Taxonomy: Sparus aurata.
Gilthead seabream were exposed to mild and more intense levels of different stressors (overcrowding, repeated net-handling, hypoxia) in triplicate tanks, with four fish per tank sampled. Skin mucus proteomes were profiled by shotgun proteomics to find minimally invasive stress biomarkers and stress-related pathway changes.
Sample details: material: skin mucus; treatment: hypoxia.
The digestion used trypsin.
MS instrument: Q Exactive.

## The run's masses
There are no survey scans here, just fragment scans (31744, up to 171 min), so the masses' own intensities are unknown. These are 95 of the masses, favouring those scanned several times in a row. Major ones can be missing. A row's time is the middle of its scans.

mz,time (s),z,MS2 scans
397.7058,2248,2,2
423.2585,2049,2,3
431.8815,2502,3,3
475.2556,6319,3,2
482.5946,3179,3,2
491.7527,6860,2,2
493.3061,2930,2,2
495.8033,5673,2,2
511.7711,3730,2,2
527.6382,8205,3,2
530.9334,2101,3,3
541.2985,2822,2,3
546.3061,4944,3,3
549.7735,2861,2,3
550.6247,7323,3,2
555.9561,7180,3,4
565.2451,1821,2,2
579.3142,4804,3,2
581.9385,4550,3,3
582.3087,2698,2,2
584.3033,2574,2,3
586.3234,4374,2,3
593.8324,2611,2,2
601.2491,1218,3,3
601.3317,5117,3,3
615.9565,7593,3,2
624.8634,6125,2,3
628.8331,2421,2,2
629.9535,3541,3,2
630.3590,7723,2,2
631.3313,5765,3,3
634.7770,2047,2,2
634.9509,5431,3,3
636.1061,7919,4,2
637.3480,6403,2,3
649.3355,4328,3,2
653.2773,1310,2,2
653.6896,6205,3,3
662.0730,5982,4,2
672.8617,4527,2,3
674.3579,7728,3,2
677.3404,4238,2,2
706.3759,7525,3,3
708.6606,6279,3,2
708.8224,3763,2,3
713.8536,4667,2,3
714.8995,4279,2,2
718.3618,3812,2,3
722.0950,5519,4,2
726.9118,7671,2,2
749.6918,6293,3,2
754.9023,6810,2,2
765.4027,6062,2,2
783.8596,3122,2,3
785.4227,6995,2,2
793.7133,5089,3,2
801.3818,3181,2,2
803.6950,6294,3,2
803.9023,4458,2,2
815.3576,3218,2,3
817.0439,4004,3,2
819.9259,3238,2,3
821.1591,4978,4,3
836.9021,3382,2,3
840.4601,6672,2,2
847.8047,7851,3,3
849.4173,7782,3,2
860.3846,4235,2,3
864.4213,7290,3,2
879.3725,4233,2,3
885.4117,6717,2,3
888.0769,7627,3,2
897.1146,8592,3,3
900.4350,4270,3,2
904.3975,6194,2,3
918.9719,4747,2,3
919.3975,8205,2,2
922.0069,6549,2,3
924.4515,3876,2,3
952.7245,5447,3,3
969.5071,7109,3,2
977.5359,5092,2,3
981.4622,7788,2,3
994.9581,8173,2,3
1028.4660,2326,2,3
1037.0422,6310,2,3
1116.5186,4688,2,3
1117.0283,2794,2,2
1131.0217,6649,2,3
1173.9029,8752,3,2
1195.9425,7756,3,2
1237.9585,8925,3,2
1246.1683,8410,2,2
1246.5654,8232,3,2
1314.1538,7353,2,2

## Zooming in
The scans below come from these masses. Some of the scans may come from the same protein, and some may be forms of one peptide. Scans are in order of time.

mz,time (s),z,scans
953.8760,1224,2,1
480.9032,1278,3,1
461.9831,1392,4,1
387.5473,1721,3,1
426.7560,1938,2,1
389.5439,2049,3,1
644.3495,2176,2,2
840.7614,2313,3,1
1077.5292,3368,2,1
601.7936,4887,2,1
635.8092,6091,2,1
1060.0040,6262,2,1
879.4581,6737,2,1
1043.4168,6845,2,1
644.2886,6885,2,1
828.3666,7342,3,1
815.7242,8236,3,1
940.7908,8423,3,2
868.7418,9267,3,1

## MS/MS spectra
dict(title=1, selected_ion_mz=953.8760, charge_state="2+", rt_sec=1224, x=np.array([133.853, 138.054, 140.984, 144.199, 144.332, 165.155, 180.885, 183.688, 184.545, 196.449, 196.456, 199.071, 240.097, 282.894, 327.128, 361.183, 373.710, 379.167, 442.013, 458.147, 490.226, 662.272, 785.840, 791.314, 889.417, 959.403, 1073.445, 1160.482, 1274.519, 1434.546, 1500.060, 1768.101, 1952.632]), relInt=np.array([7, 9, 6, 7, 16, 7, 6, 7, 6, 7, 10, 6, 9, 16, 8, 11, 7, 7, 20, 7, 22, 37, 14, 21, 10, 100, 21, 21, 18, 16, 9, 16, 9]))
Peptide call: DTQQC(cam)NSNPAEGDEGER, 99%
Matched peaks:
  959.403 y9
  662.272 y6
  490.226 y4
  1073.445 y10
  1160.482 y11
  791.314 y7
  1274.519 y12
  1434.546 y13
  361.183 y3
  327.128 b3-H2O
  199.071 b2-H2O

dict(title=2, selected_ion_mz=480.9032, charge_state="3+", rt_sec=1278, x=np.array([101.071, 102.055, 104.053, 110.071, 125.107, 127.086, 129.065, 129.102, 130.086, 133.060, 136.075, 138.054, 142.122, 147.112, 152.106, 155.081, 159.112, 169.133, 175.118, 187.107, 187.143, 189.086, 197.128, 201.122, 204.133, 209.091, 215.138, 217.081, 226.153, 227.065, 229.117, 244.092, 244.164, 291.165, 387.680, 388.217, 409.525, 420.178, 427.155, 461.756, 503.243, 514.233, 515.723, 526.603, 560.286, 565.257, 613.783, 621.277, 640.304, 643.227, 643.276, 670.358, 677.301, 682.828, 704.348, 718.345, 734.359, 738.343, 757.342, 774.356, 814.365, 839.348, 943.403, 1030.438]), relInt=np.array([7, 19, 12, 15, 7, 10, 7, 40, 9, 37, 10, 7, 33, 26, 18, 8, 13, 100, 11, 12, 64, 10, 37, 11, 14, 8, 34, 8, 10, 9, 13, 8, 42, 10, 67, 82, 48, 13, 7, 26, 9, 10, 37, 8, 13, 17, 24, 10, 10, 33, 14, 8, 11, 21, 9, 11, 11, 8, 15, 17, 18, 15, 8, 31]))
Peptide call: LTPVSESSHDPSGK, 99%
Matched peaks:
  388.217 y4
  187.143 a2
  409.525 y12^3
  129.102 y1-H2O
  197.128 b2-H2O
  515.723 y10^2
  215.138 b2
  1030.438 y10
  147.112 y1
  613.783 y12^2
  102.055 Imm-E
  814.365 y8
  565.257 y11^2
  110.071 Imm-H
  204.133 y2
  187.107 y2-NH3
  291.165 y3
  640.304 y6
  130.086 y1-NH3
  503.243 y5
  943.403 y9
  427.155 internal SSHD

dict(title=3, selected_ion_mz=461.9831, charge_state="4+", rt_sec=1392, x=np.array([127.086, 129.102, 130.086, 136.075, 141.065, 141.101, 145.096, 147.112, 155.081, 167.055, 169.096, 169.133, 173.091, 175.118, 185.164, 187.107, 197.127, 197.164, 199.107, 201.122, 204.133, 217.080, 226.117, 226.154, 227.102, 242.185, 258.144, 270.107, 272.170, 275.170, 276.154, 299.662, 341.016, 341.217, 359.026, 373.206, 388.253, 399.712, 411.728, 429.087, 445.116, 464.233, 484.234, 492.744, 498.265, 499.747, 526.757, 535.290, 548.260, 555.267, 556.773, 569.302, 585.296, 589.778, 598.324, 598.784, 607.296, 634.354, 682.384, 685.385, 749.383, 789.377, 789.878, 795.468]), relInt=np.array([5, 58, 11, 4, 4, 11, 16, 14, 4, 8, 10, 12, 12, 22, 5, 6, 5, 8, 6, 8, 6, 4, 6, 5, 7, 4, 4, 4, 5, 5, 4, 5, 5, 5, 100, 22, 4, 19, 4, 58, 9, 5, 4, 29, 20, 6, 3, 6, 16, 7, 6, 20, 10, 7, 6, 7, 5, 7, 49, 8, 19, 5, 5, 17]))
Peptide call: APVSTTEHVHSTPQPEK, 90%
Matched peaks:
  129.102 y1-H2O
  373.206 y3
  147.112 y1
  141.101 a2
  130.086 y1-NH3
  169.096 b2
  187.107 y3^2
  789.878 y14^2 iso1
  789.377 y14^2
  299.662 y5^2
  258.144 y2-H2O
  276.154 y2
  484.234 y4-NH3
Further peaks fit a co-eluting peptide: ATDVM(ox)IAGK (2+, m/z 461.24): b2 173.091, y2 204.133, y3 275.170, y4 388.253, y5 535.290, y6 634.354, y7 749.383

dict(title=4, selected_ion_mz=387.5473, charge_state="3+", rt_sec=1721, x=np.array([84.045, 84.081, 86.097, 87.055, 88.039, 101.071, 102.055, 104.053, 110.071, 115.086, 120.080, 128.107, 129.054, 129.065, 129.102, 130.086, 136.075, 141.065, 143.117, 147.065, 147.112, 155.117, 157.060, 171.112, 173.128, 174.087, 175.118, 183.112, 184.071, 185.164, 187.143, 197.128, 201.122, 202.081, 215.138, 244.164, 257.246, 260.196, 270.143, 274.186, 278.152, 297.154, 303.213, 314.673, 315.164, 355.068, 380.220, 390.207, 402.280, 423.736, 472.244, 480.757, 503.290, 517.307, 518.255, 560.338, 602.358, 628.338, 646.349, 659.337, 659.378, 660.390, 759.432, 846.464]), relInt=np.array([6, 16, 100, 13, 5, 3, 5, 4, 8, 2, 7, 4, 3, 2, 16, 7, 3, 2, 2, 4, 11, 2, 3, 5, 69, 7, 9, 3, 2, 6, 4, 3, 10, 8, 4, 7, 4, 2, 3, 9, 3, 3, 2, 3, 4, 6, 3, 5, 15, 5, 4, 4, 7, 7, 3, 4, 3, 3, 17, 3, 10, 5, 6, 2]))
Peptide call: SLNSIEDVRK, 99%
Matched peaks:
  86.097 Imm-L/I
  173.128 a2
  646.349 y5
  84.081 Imm-K-NH3
  129.102 y1-H2O
  402.280 y3
  87.055 Imm-N
  147.112 y1
  201.122 b2
  202.081 internal NS
  130.086 y1-NH3
  517.307 y4
  174.087 internal NS-CO
  84.045 Imm-E-H2O
  759.432 y6
  88.039 Imm-D
  102.055 Imm-E
  423.736 y7^2
  480.757 y8^2
  472.244 y8-NH3^2
  315.164 b3
  628.338 y5-H2O
  297.154 b3-H2O
  183.112 b2-H2O
  380.220 y6^2
  314.673 y5-H2O^2
  846.464 y7
  184.071 internal NS-H2O
  303.213 y2

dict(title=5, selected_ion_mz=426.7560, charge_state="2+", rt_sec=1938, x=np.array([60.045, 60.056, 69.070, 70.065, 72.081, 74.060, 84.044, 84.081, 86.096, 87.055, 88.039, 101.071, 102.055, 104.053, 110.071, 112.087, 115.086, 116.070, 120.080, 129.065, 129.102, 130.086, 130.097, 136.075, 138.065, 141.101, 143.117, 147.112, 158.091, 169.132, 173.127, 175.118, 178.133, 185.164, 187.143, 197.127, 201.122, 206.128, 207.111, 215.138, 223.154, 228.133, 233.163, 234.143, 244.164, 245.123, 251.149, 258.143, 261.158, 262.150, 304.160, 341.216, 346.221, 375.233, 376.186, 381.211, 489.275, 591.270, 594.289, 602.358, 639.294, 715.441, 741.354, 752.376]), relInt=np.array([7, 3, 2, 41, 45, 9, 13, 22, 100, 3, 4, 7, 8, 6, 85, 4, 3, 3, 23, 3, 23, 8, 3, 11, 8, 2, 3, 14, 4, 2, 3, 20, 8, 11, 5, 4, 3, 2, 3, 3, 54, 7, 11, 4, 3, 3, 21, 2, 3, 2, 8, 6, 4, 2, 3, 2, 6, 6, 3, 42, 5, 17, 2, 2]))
Peptide call: HILNISR, 99%
Matched peaks:
  86.096 Imm-L/I
  110.071 Imm-H
  223.154 a2
  602.358 y5
  251.149 b2
  175.118 y1
  715.441 y6
  60.045 Imm-S
  228.133 internal LN
  489.275 y4
  341.216 internal ILN
  346.221 b3-H2O
  112.087 Imm-R-NH3
  158.091 y1-NH3
  87.055 Imm-N
  201.122 internal IS
  245.123 y2-NH3
  173.127 internal IS-CO
  375.233 y3
  262.150 y2

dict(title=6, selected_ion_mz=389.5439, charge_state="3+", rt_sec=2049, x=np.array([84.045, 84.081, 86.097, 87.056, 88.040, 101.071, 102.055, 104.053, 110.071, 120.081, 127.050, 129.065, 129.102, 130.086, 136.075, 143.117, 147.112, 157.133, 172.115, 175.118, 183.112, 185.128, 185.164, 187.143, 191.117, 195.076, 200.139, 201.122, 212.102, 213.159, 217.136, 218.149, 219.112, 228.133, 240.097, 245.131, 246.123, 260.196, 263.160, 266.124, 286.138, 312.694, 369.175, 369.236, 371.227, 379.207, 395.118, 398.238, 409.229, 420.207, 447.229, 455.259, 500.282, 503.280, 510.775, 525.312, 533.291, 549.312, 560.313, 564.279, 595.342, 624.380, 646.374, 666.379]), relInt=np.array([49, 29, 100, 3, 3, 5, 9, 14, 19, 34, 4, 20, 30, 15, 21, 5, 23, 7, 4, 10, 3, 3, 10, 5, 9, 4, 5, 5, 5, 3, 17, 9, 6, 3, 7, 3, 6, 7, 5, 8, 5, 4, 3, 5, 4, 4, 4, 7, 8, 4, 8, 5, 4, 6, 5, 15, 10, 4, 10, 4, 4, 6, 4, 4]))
Peptide call: EQGDLVHQLK, 99%
Matched peaks:
  86.097 Imm-L/I
  84.045 Imm-E-H2O
  129.102 y1-H2O
  84.081 Imm-K-NH3
  147.112 y1
  110.071 Imm-H
  525.312 y4
  130.086 y1-NH3
  102.055 a1
  240.097 b2-H2O
  260.196 y2
  624.380 y5
  455.259 y8^2
  101.071 Imm-Q
  263.160 y4^2
  510.775 y9-NH3^2
  369.236 y6^2
  286.138 internal GDL
  371.227 y3-NH3
  379.207 internal HQL
  312.694 y5^2
  88.040 Imm-D

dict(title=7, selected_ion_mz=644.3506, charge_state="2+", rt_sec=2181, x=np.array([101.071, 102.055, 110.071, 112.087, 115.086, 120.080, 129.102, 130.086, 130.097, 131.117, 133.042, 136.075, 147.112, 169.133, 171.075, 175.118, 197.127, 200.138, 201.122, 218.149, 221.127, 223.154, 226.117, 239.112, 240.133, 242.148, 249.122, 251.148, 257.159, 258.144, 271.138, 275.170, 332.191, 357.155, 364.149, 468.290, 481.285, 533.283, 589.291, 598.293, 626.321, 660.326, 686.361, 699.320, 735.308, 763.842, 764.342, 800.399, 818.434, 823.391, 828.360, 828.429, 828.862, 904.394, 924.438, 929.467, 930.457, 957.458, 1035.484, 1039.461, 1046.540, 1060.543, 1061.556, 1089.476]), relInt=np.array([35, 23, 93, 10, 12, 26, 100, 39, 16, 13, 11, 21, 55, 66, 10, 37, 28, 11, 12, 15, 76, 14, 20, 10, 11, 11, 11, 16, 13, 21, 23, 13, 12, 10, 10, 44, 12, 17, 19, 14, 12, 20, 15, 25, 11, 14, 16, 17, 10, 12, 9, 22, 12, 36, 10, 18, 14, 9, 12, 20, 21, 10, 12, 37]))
Peptide call: LQDLTDRDLAK, 90%
Matched peaks:
  129.102 y1-H2O
  147.112 y1
  130.086 y1-NH3
  101.071 Imm-Q
  1046.540 y9
  929.467 a8
  218.149 y2
  201.122 y2-NH3
  242.148 b2
  200.138 y2-H2O
  818.434 y7
  112.087 Imm-R-NH3
  957.458 b8

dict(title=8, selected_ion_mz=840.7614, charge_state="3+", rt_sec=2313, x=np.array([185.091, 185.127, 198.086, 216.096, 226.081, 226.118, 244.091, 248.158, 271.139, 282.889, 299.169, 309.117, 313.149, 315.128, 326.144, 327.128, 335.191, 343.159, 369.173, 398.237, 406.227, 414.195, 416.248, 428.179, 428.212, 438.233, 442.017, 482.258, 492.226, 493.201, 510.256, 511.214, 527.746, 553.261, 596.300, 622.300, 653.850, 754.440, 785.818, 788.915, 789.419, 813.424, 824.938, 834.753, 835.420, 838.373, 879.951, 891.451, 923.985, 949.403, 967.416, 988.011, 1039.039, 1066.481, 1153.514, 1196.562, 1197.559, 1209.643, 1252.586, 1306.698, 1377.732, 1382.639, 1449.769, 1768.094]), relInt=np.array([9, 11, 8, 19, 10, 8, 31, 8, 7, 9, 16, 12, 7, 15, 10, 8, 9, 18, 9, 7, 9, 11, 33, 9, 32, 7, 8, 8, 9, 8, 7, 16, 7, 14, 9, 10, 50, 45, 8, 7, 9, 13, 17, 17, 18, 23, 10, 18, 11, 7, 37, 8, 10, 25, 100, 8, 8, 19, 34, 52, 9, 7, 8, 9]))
Peptide call: QSQTTQAQAGAAAPPDKDPQLPTAK, 90%
Matched peaks:
  1306.698 y12
  653.850 y12^2
  754.440 y7
  416.248 y4
  216.096 b2
  1209.643 y11
  834.753 p-H2O^3
  553.261 internal PPDKD
  923.985 y19^2
  326.144 b3-H2O
  879.951 y18-NH3^2
  1377.732 y13
  428.179 b4-NH3
  789.419 y16^2 iso1
  1197.559 b13-H2O iso1
  1196.562 b13-H2O
  198.086 b2-H2O
  327.128 b3-NH3
  988.011 y20^2
  398.237 y4-H2O
  271.139 internal AQA
  788.915 y16^2
  438.233 internal PPDK
Further peaks fit a co-eluting peptide: LANEVSVESESEASTK (2+, m/z 840.40): b2 185.127, y2 248.158, b3 299.169, y3 335.191, y4 406.227, b4 428.212, y6 622.300, y8 838.373, y9 967.416, y10 1066.481, y11 1153.514, y12 1252.586

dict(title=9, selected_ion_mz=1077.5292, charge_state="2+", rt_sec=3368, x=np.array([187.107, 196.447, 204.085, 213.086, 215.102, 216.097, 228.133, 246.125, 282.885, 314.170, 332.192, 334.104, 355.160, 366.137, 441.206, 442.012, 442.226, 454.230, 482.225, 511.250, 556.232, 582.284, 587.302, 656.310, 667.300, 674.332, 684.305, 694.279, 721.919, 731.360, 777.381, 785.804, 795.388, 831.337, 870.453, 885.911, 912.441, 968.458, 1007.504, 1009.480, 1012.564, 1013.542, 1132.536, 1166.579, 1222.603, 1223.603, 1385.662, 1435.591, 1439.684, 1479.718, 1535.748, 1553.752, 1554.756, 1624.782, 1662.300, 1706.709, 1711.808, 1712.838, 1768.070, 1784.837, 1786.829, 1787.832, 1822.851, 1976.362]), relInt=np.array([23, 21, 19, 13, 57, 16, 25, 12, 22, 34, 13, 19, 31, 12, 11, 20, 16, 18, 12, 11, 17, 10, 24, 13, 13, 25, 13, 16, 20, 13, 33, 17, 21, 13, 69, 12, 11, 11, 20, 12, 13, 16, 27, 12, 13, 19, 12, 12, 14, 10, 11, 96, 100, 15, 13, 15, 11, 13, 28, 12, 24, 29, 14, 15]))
Peptide call: DVVQSAPAYGSAHPVSPEVDK with an M+1 precursor, 99%
Matched peaks:
  1554.756 y15 iso1
  1553.752 y15
  870.453 y8
  215.102 b2
  314.170 b3
  777.381 y15^2
  674.332 y6
  587.302 y5
  187.107 a2
  1007.504 y9
  1223.603 y12 iso1
  442.226 b4
  216.097 internal GSA
  1624.782 y16
  1439.684 y14-NH3
  1822.851 y18-NH3
  1222.603 y12
  731.360 b15-H2O^2
  1385.662 y13
  1711.808 y17
  1535.748 y15-H2O
  511.250 b5-H2O
  582.284 b6-H2O
  1479.718 b15

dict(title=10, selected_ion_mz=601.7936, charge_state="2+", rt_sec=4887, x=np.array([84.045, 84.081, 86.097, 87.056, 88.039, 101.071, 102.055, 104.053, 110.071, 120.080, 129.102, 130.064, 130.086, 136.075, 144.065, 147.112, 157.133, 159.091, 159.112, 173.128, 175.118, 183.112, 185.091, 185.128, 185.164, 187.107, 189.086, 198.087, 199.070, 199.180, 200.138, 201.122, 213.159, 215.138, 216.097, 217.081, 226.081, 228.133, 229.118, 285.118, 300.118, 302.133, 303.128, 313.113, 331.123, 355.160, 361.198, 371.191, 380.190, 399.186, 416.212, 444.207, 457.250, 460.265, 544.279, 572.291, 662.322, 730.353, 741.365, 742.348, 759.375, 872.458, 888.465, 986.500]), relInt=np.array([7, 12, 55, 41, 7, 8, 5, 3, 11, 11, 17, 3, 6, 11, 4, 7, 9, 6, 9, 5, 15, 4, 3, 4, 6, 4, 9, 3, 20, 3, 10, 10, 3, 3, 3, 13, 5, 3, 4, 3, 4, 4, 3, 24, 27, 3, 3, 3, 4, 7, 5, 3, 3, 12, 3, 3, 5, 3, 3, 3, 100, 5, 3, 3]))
Peptide call: DTNIPSDVWR, 99%
Matched peaks:
  759.375 y6
  86.097 Imm-L/I
  87.056 Imm-N
  331.123 b3
  313.113 b3-H2O
  199.070 b2-H2O
  175.118 y1
  217.081 b2
  460.265 y3
  200.138 internal NI-CO
  189.086 a2
  399.186 internal PSDV
  88.039 a1
  159.091 Imm-W
  872.458 y7
  662.322 y5
  416.212 a4
  302.133 internal SDV
  380.190 y6^2
  300.118 internal PSD
  185.091 internal PS
  303.128 a3
  741.365 y6-H2O
  444.207 b4
  228.133 internal NI
  216.097 internal TN
  742.348 y6-NH3
  544.279 y9^2
  986.500 y8
  198.087 internal TN-H2O
  361.198 y2

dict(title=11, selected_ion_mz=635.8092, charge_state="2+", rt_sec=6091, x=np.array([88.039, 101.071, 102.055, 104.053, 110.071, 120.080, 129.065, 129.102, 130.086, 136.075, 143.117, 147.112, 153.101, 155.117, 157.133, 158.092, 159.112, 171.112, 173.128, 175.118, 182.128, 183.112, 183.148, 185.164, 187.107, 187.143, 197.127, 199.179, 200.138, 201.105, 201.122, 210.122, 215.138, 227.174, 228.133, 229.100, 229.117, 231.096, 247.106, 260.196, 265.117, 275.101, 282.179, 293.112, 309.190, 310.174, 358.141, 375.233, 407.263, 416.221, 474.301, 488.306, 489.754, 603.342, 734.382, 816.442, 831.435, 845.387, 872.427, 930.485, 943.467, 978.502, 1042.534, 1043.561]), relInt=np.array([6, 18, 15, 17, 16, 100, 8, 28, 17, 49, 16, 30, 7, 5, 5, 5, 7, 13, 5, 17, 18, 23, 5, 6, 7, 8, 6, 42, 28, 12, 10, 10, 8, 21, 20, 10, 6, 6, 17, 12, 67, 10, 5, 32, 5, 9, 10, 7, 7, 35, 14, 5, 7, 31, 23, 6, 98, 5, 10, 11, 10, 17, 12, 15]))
Peptide call: EYFPMEVVTR, 99%
Matched peaks:
  120.080 Imm-F
  831.435 y7
  265.117 a2
  136.075 Imm-Y
  416.221 y7^2
  293.112 b2
  603.342 y5
  734.382 y6
  183.112 internal VT-H2O
  978.502 y8
  175.118 y1
  104.053 Imm-M
  102.055 a1
  474.301 y4
  201.105 internal PM-CO
  201.122 internal VT
  275.101 b2-H2O
  229.100 internal PM
  358.141 internal PME
  375.233 y3
  489.754 y8^2
  229.117 internal EV
  173.128 internal VT-CO
  158.092 y1-NH3
Further peaks fit a co-eluting peptide: QVVAGMNYFIK (2+, m/z 635.33): y1 147.112, b2 228.133, y2 260.196, y3 407.263, y7 872.427, y8 943.467, y9 1042.534

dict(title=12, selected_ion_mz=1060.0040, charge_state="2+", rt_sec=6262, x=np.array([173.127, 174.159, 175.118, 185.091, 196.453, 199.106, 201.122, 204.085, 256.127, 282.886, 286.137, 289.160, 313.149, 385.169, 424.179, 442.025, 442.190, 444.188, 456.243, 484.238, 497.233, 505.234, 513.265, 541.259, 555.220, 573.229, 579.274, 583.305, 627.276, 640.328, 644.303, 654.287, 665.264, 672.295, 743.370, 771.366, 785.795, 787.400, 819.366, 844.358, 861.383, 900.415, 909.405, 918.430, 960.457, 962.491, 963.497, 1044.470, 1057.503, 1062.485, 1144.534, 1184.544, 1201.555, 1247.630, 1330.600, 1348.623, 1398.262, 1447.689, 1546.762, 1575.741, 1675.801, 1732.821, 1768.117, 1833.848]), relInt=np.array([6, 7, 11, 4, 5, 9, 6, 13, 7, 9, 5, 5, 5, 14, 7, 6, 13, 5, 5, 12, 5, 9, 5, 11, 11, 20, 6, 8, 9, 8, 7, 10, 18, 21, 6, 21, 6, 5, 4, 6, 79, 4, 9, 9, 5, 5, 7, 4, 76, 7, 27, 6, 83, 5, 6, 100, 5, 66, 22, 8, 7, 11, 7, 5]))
Peptide call: MGPTGEVVFGSPVPVC(cam)SENR, 99%
Matched peaks:
  1348.623 y12
  1201.555 y11
  861.383 y7
  1057.503 y9
  1447.689 y13
  1144.534 y10
  1546.762 y14
  672.295 b7
  771.366 b8
  573.229 b6
  665.264 y5
  385.169 internal PTGE
  484.238 internal PTGEV
  175.118 y1
  555.220 b6-H2O
  1732.821 y16
  654.287 b7-H2O
  505.234 y4
  918.430 b9
  199.106 internal PT
  583.305 internal PTGEVV
  644.303 a7
  256.127 internal GPT
  1675.801 y15
  1062.485 b11
  743.370 a8
  844.358 y7-NH3
  1330.600 y12-H2O
  444.188 b5
  313.149 internal GPTG
  960.457 y8
  289.160 y2
  286.137 internal GEV
  900.415 b9-H2O
  185.091 internal SP
  1044.470 b11-H2O

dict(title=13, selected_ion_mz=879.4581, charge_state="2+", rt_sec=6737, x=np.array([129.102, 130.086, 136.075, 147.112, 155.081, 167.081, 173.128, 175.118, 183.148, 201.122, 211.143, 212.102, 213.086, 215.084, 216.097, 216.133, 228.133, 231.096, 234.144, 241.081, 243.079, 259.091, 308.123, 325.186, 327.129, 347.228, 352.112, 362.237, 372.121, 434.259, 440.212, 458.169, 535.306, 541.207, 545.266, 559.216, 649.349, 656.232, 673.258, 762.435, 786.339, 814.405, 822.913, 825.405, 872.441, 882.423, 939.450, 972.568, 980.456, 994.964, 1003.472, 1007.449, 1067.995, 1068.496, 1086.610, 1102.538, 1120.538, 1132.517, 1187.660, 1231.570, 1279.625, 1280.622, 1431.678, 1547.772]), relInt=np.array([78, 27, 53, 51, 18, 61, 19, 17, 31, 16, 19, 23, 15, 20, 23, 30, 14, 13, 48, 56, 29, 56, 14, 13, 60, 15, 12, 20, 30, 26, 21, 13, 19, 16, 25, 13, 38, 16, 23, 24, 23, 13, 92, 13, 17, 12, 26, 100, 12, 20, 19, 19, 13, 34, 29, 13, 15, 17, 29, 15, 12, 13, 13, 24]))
Peptide call: LPGGDMTNPLLNTSLSK, 99%
Matched peaks:
  972.568 y9
  822.913 y16^2
  129.102 y1-H2O
  327.129 internal PGGD
  147.112 y1
  234.144 y2
  649.349 y6
  183.148 a2
  216.133 y2-H2O
  1086.610 y10
  1187.660 y11
  130.086 y1-NH3
  434.259 y4
  762.435 y7
  1547.772 y15
  212.102 internal PGG
  786.339 b8
  440.212 b5
  211.143 b2
  535.306 y5
  347.228 y3
  325.186 b4
  559.216 internal PGGDMT
  814.405 y16-NH3^2
  458.169 internal PGGDM

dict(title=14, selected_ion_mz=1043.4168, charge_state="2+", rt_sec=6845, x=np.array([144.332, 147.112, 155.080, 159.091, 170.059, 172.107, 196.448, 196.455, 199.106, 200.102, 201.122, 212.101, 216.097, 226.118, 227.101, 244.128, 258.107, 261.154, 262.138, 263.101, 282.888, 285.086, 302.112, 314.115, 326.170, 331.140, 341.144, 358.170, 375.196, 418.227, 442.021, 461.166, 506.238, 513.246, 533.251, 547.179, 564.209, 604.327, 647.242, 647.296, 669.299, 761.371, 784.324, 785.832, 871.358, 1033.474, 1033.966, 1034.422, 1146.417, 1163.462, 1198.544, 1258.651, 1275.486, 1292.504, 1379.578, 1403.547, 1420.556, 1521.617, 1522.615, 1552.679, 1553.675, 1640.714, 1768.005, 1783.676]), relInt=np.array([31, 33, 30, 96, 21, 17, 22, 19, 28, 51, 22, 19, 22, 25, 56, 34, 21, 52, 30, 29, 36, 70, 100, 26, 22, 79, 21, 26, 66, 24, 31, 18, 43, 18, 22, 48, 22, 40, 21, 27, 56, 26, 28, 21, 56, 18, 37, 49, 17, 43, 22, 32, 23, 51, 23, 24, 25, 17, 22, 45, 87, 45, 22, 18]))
Peptide call: WDFDTQEEYSDYMNNK with an M+1 precursor, 99%
Matched peaks:
  302.112 b2
  159.091 Imm-W
  375.196 y3
  669.299 y5
  871.358 y7
  261.154 y2
  1292.504 y10
  1034.422 y8
  1163.462 y9
  506.238 y4
  244.128 y2-NH3
  147.112 y1
  784.324 y6
  358.170 y3-NH3
  1420.556 y11
  1403.547 y11-NH3
  1275.486 y10-NH3
  1522.615 y12 iso1
  564.209 b4
  647.242 b5-H2O
  1521.617 y12

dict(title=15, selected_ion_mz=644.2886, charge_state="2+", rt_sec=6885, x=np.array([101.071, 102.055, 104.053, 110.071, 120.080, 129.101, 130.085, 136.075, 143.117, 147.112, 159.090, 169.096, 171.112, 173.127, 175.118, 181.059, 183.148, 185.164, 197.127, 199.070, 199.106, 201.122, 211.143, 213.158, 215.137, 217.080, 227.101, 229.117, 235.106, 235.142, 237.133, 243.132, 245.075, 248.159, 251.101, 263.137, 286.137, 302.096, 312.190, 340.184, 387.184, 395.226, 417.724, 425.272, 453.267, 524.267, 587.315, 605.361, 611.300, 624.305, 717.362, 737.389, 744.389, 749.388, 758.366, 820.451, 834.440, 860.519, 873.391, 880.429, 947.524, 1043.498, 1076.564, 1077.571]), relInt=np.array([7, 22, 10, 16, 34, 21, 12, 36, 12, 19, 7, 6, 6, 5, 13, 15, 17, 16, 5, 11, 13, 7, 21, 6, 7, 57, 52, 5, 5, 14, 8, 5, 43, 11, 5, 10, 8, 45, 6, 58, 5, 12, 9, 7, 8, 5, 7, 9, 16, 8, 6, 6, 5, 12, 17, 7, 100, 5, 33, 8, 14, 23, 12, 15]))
Peptide call: DEGLDFSEFTK, 99%
Matched peaks:
  217.080 a2
  302.096 b3
  245.075 b2
  120.080 Imm-F
  873.391 y7
  1043.498 y9
  102.055 Imm-E
  129.101 y1-H2O
  147.112 y1
  758.366 y6
  611.300 y5
  395.226 y3
  130.085 y1-NH3
  248.159 y2
  286.137 internal GLD
  524.267 y4
Further peaks fit a co-eluting peptide: LPELPITNFSR (2+, m/z 643.86): y1 175.118, b2 211.143, b3 340.184, b4 453.267, y5 624.305, y6 737.389, y7 834.440, y8 947.524, y9 1076.564

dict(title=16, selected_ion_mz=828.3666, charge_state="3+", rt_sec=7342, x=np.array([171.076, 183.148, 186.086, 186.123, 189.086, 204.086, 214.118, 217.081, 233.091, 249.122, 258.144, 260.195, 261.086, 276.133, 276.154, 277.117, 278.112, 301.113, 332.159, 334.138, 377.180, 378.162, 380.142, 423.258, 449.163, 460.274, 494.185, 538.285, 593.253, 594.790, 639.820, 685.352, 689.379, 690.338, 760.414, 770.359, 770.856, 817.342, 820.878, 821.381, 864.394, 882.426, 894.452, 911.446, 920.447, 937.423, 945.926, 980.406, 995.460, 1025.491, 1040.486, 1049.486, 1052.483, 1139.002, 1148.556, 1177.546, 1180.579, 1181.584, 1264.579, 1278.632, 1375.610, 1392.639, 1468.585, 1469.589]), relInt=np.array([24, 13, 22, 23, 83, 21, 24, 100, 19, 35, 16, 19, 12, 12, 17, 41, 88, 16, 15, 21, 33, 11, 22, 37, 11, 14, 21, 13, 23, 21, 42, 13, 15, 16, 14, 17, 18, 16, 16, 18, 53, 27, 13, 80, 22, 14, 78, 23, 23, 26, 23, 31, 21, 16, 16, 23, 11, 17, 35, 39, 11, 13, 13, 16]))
Peptide call: SEYNVYSTFQSHEPEFDYLK, 90%
Matched peaks:
  217.081 b2
  278.112 internal YN
  189.086 a2
  911.446 y7
  945.926 y15^2
  864.394 y14^2
  277.117 internal EF
  423.258 y3
  1264.579 y10
  249.122 internal TF
  377.180 internal YNV
  214.118 internal NV
  1177.546 y9
  186.123 internal NV-CO
  593.253 b5
  1040.486 y8
  995.460 y16^2
  380.142 b3
  494.185 b4
  1052.483 y17^2
  260.195 y2
  821.381 y13^2 iso1
  770.856 y12^2 iso1
  770.359 y12^2
  820.878 y13^2
  538.285 y4
  685.352 y5
  1392.639 y11
  276.133 internal FQ
  1375.610 y11-NH3
Further peaks fit a co-eluting peptide: NADMSEDMQQDAVEC(cam)ATQALEK (3+, m/z 828.68): b2 186.086, y2 276.154, b3 301.113, y4 460.274, y6 689.379, y7 760.414, y8 920.447, y9 1049.486, y10 1148.556

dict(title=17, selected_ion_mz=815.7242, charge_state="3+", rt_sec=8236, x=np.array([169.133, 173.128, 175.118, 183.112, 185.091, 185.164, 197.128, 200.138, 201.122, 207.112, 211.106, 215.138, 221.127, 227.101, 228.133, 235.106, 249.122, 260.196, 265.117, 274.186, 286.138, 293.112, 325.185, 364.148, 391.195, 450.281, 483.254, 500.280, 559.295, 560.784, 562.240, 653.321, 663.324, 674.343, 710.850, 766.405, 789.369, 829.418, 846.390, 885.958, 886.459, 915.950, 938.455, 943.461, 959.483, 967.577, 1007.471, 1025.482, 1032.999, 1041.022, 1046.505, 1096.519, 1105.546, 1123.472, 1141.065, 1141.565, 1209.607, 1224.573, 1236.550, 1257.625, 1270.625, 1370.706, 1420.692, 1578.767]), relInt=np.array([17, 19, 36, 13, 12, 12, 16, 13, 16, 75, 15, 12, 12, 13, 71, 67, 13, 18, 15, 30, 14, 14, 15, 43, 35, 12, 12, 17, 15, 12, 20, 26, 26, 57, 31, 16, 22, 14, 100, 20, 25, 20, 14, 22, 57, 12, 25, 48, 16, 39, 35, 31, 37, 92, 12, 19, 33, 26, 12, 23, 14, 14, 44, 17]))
Peptide call: HSTVLDIGDSLAIPDEFTEEEK, 90%
Matched peaks:
  1123.472 y9
  1025.482 b10
  1420.692 y12
  1209.607 b12
  710.850 y12^2
  653.321 b6
  1007.471 b10-H2O
  562.240 y9^2
  766.405 b7
  938.455 b9
  286.138 internal DIG
  560.784 b11-H2O^2
  1236.550 y10
Further peaks fit a co-eluting peptide: INYLTFIGTPVQATNMNDFKR (3+, m/z 815.09): y1 175.118, b2 228.133, b3 391.195, y3 450.281, y9 1096.519, y10 1224.573, y14 1578.767

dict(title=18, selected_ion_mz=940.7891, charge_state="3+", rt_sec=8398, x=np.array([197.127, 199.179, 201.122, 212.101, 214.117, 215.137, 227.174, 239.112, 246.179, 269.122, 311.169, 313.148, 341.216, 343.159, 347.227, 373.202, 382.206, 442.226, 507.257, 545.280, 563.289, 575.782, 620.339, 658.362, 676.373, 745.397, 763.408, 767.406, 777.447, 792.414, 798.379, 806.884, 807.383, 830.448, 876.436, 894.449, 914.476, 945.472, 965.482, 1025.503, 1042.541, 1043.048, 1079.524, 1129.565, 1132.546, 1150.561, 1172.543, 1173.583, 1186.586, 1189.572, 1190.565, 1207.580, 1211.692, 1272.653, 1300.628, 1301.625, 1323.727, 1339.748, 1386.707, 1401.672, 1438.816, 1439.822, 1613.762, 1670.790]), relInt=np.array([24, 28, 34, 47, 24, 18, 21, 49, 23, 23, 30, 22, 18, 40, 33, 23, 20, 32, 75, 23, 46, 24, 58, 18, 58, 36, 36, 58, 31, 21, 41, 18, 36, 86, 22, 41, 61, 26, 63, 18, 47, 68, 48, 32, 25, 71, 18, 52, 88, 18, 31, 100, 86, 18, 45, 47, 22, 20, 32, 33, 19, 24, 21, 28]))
Peptide call: not identified

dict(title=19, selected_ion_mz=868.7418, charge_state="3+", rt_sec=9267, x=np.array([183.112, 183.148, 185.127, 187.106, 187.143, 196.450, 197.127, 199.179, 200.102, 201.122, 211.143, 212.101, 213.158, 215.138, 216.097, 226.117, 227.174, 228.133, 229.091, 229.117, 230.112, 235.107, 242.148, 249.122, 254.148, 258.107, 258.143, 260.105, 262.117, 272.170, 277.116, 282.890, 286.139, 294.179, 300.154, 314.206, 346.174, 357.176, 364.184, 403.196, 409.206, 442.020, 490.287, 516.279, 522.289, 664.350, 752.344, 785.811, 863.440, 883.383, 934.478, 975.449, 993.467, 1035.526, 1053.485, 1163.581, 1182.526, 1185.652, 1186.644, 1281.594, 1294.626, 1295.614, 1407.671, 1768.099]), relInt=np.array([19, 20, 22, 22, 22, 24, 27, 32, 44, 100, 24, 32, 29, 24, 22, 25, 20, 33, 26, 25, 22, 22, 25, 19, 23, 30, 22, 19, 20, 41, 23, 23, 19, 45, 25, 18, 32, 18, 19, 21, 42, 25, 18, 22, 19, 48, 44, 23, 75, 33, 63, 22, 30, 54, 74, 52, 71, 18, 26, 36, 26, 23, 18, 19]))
Peptide call: TVLSANMEFMAQVEGLMDDIDFK, 99%
Matched peaks:
  201.122 b2
  1053.485 y9
  1182.526 y10
  294.179 y2
  752.344 y6
  409.206 y3
  1281.594 y11
  883.383 y7
  993.467 b9
  300.154 internal EGL
  975.449 b9-H2O
  286.139 internal VEG
  522.289 y4
  183.112 b2-H2O
  314.206 b3
  357.176 internal QVE

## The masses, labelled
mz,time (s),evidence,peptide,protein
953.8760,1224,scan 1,DTQQC(cam)NSNPAEGDEGER,MARS1
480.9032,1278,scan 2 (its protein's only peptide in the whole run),LTPVSESSHDPSGK,INTS13 (rests on one peptide)
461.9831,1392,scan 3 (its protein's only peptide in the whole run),APVSTTEHVHSTPQPEK,DCP1A (rests on one peptide)
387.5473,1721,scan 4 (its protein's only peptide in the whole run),SLNSIEDVRK,PPA2 (rests on one peptide)
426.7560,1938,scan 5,HILNISR,MARS1
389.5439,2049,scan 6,EQGDLVHQLK,a variant or close relative of GARS1
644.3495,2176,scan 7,LQDLTDRDLAK,HYOU1
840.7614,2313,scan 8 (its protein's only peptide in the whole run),QSQTTQAQAGAAAPPDKDPQLPTAK,si:dkey-12j5.1 (rests on one peptide)
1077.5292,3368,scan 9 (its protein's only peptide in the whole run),DVVQSAPAYGSAHPVSPEVDK with an M+1 precursor,PPA2 (rests on one peptide)
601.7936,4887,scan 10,DTNIPSDVWR,MARS1
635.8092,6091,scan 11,EYFPMEVVTR,THOP1
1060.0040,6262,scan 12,MGPTGEVVFGSPVPVC(cam)SENR,THOP1
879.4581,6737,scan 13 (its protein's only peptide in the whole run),LPGGDMTNPLLNTSLSK,Im:7138535 (A0A671WVP8) (rests on one peptide)
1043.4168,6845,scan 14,WDFDTQEEYSDYMNNK with an M+1 precursor,IK cytokine (A0A671TTN1)
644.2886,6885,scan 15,DEGLDFSEFTK,slc25a24
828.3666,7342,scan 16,SEYNVYSTFQSHEPEFDYLK,ppp2r2ab
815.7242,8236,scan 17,HSTVLDIGDSLAIPDEFTEEEK,slc25a24
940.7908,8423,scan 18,unlabelled,-
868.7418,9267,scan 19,TVLSANMEFMAQVEGLMDDIDFK,HYOU1

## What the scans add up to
- Scans 1, 5 and 10: 3 peptides of Methionine--tRNA ligase, cytoplasmic (MARS1, A0A671Y775). These scans cover residues 212-228, 611-620 and 709-715 of its 931 residues.
- Scans 4 and 9: 2 peptides of inorganic diphosphatase (PPA2, A0A671X0U5). These scans cover residues 227-236 and 321-341 of its 345 residues.
- Scans 7 and 19: 2 peptides of Hypoxia up-regulated protein 1 (HYOU1, A0A671VD86). These scans cover residues 309-331 and 707-717 of its 989 residues.
- Scans 11 and 12: 2 peptides of Thimet oligopeptidase (THOP1, A0A671VJU2). These scans cover residues 35-54 and 388-397 of its 719 residues.
- Scans 15 and 17: 2 peptides of Solute carrier family 25 member 24 (slc25a24, A0A671YTJ7). These scans cover residues 72-82 and 168-189 of its 476 residues.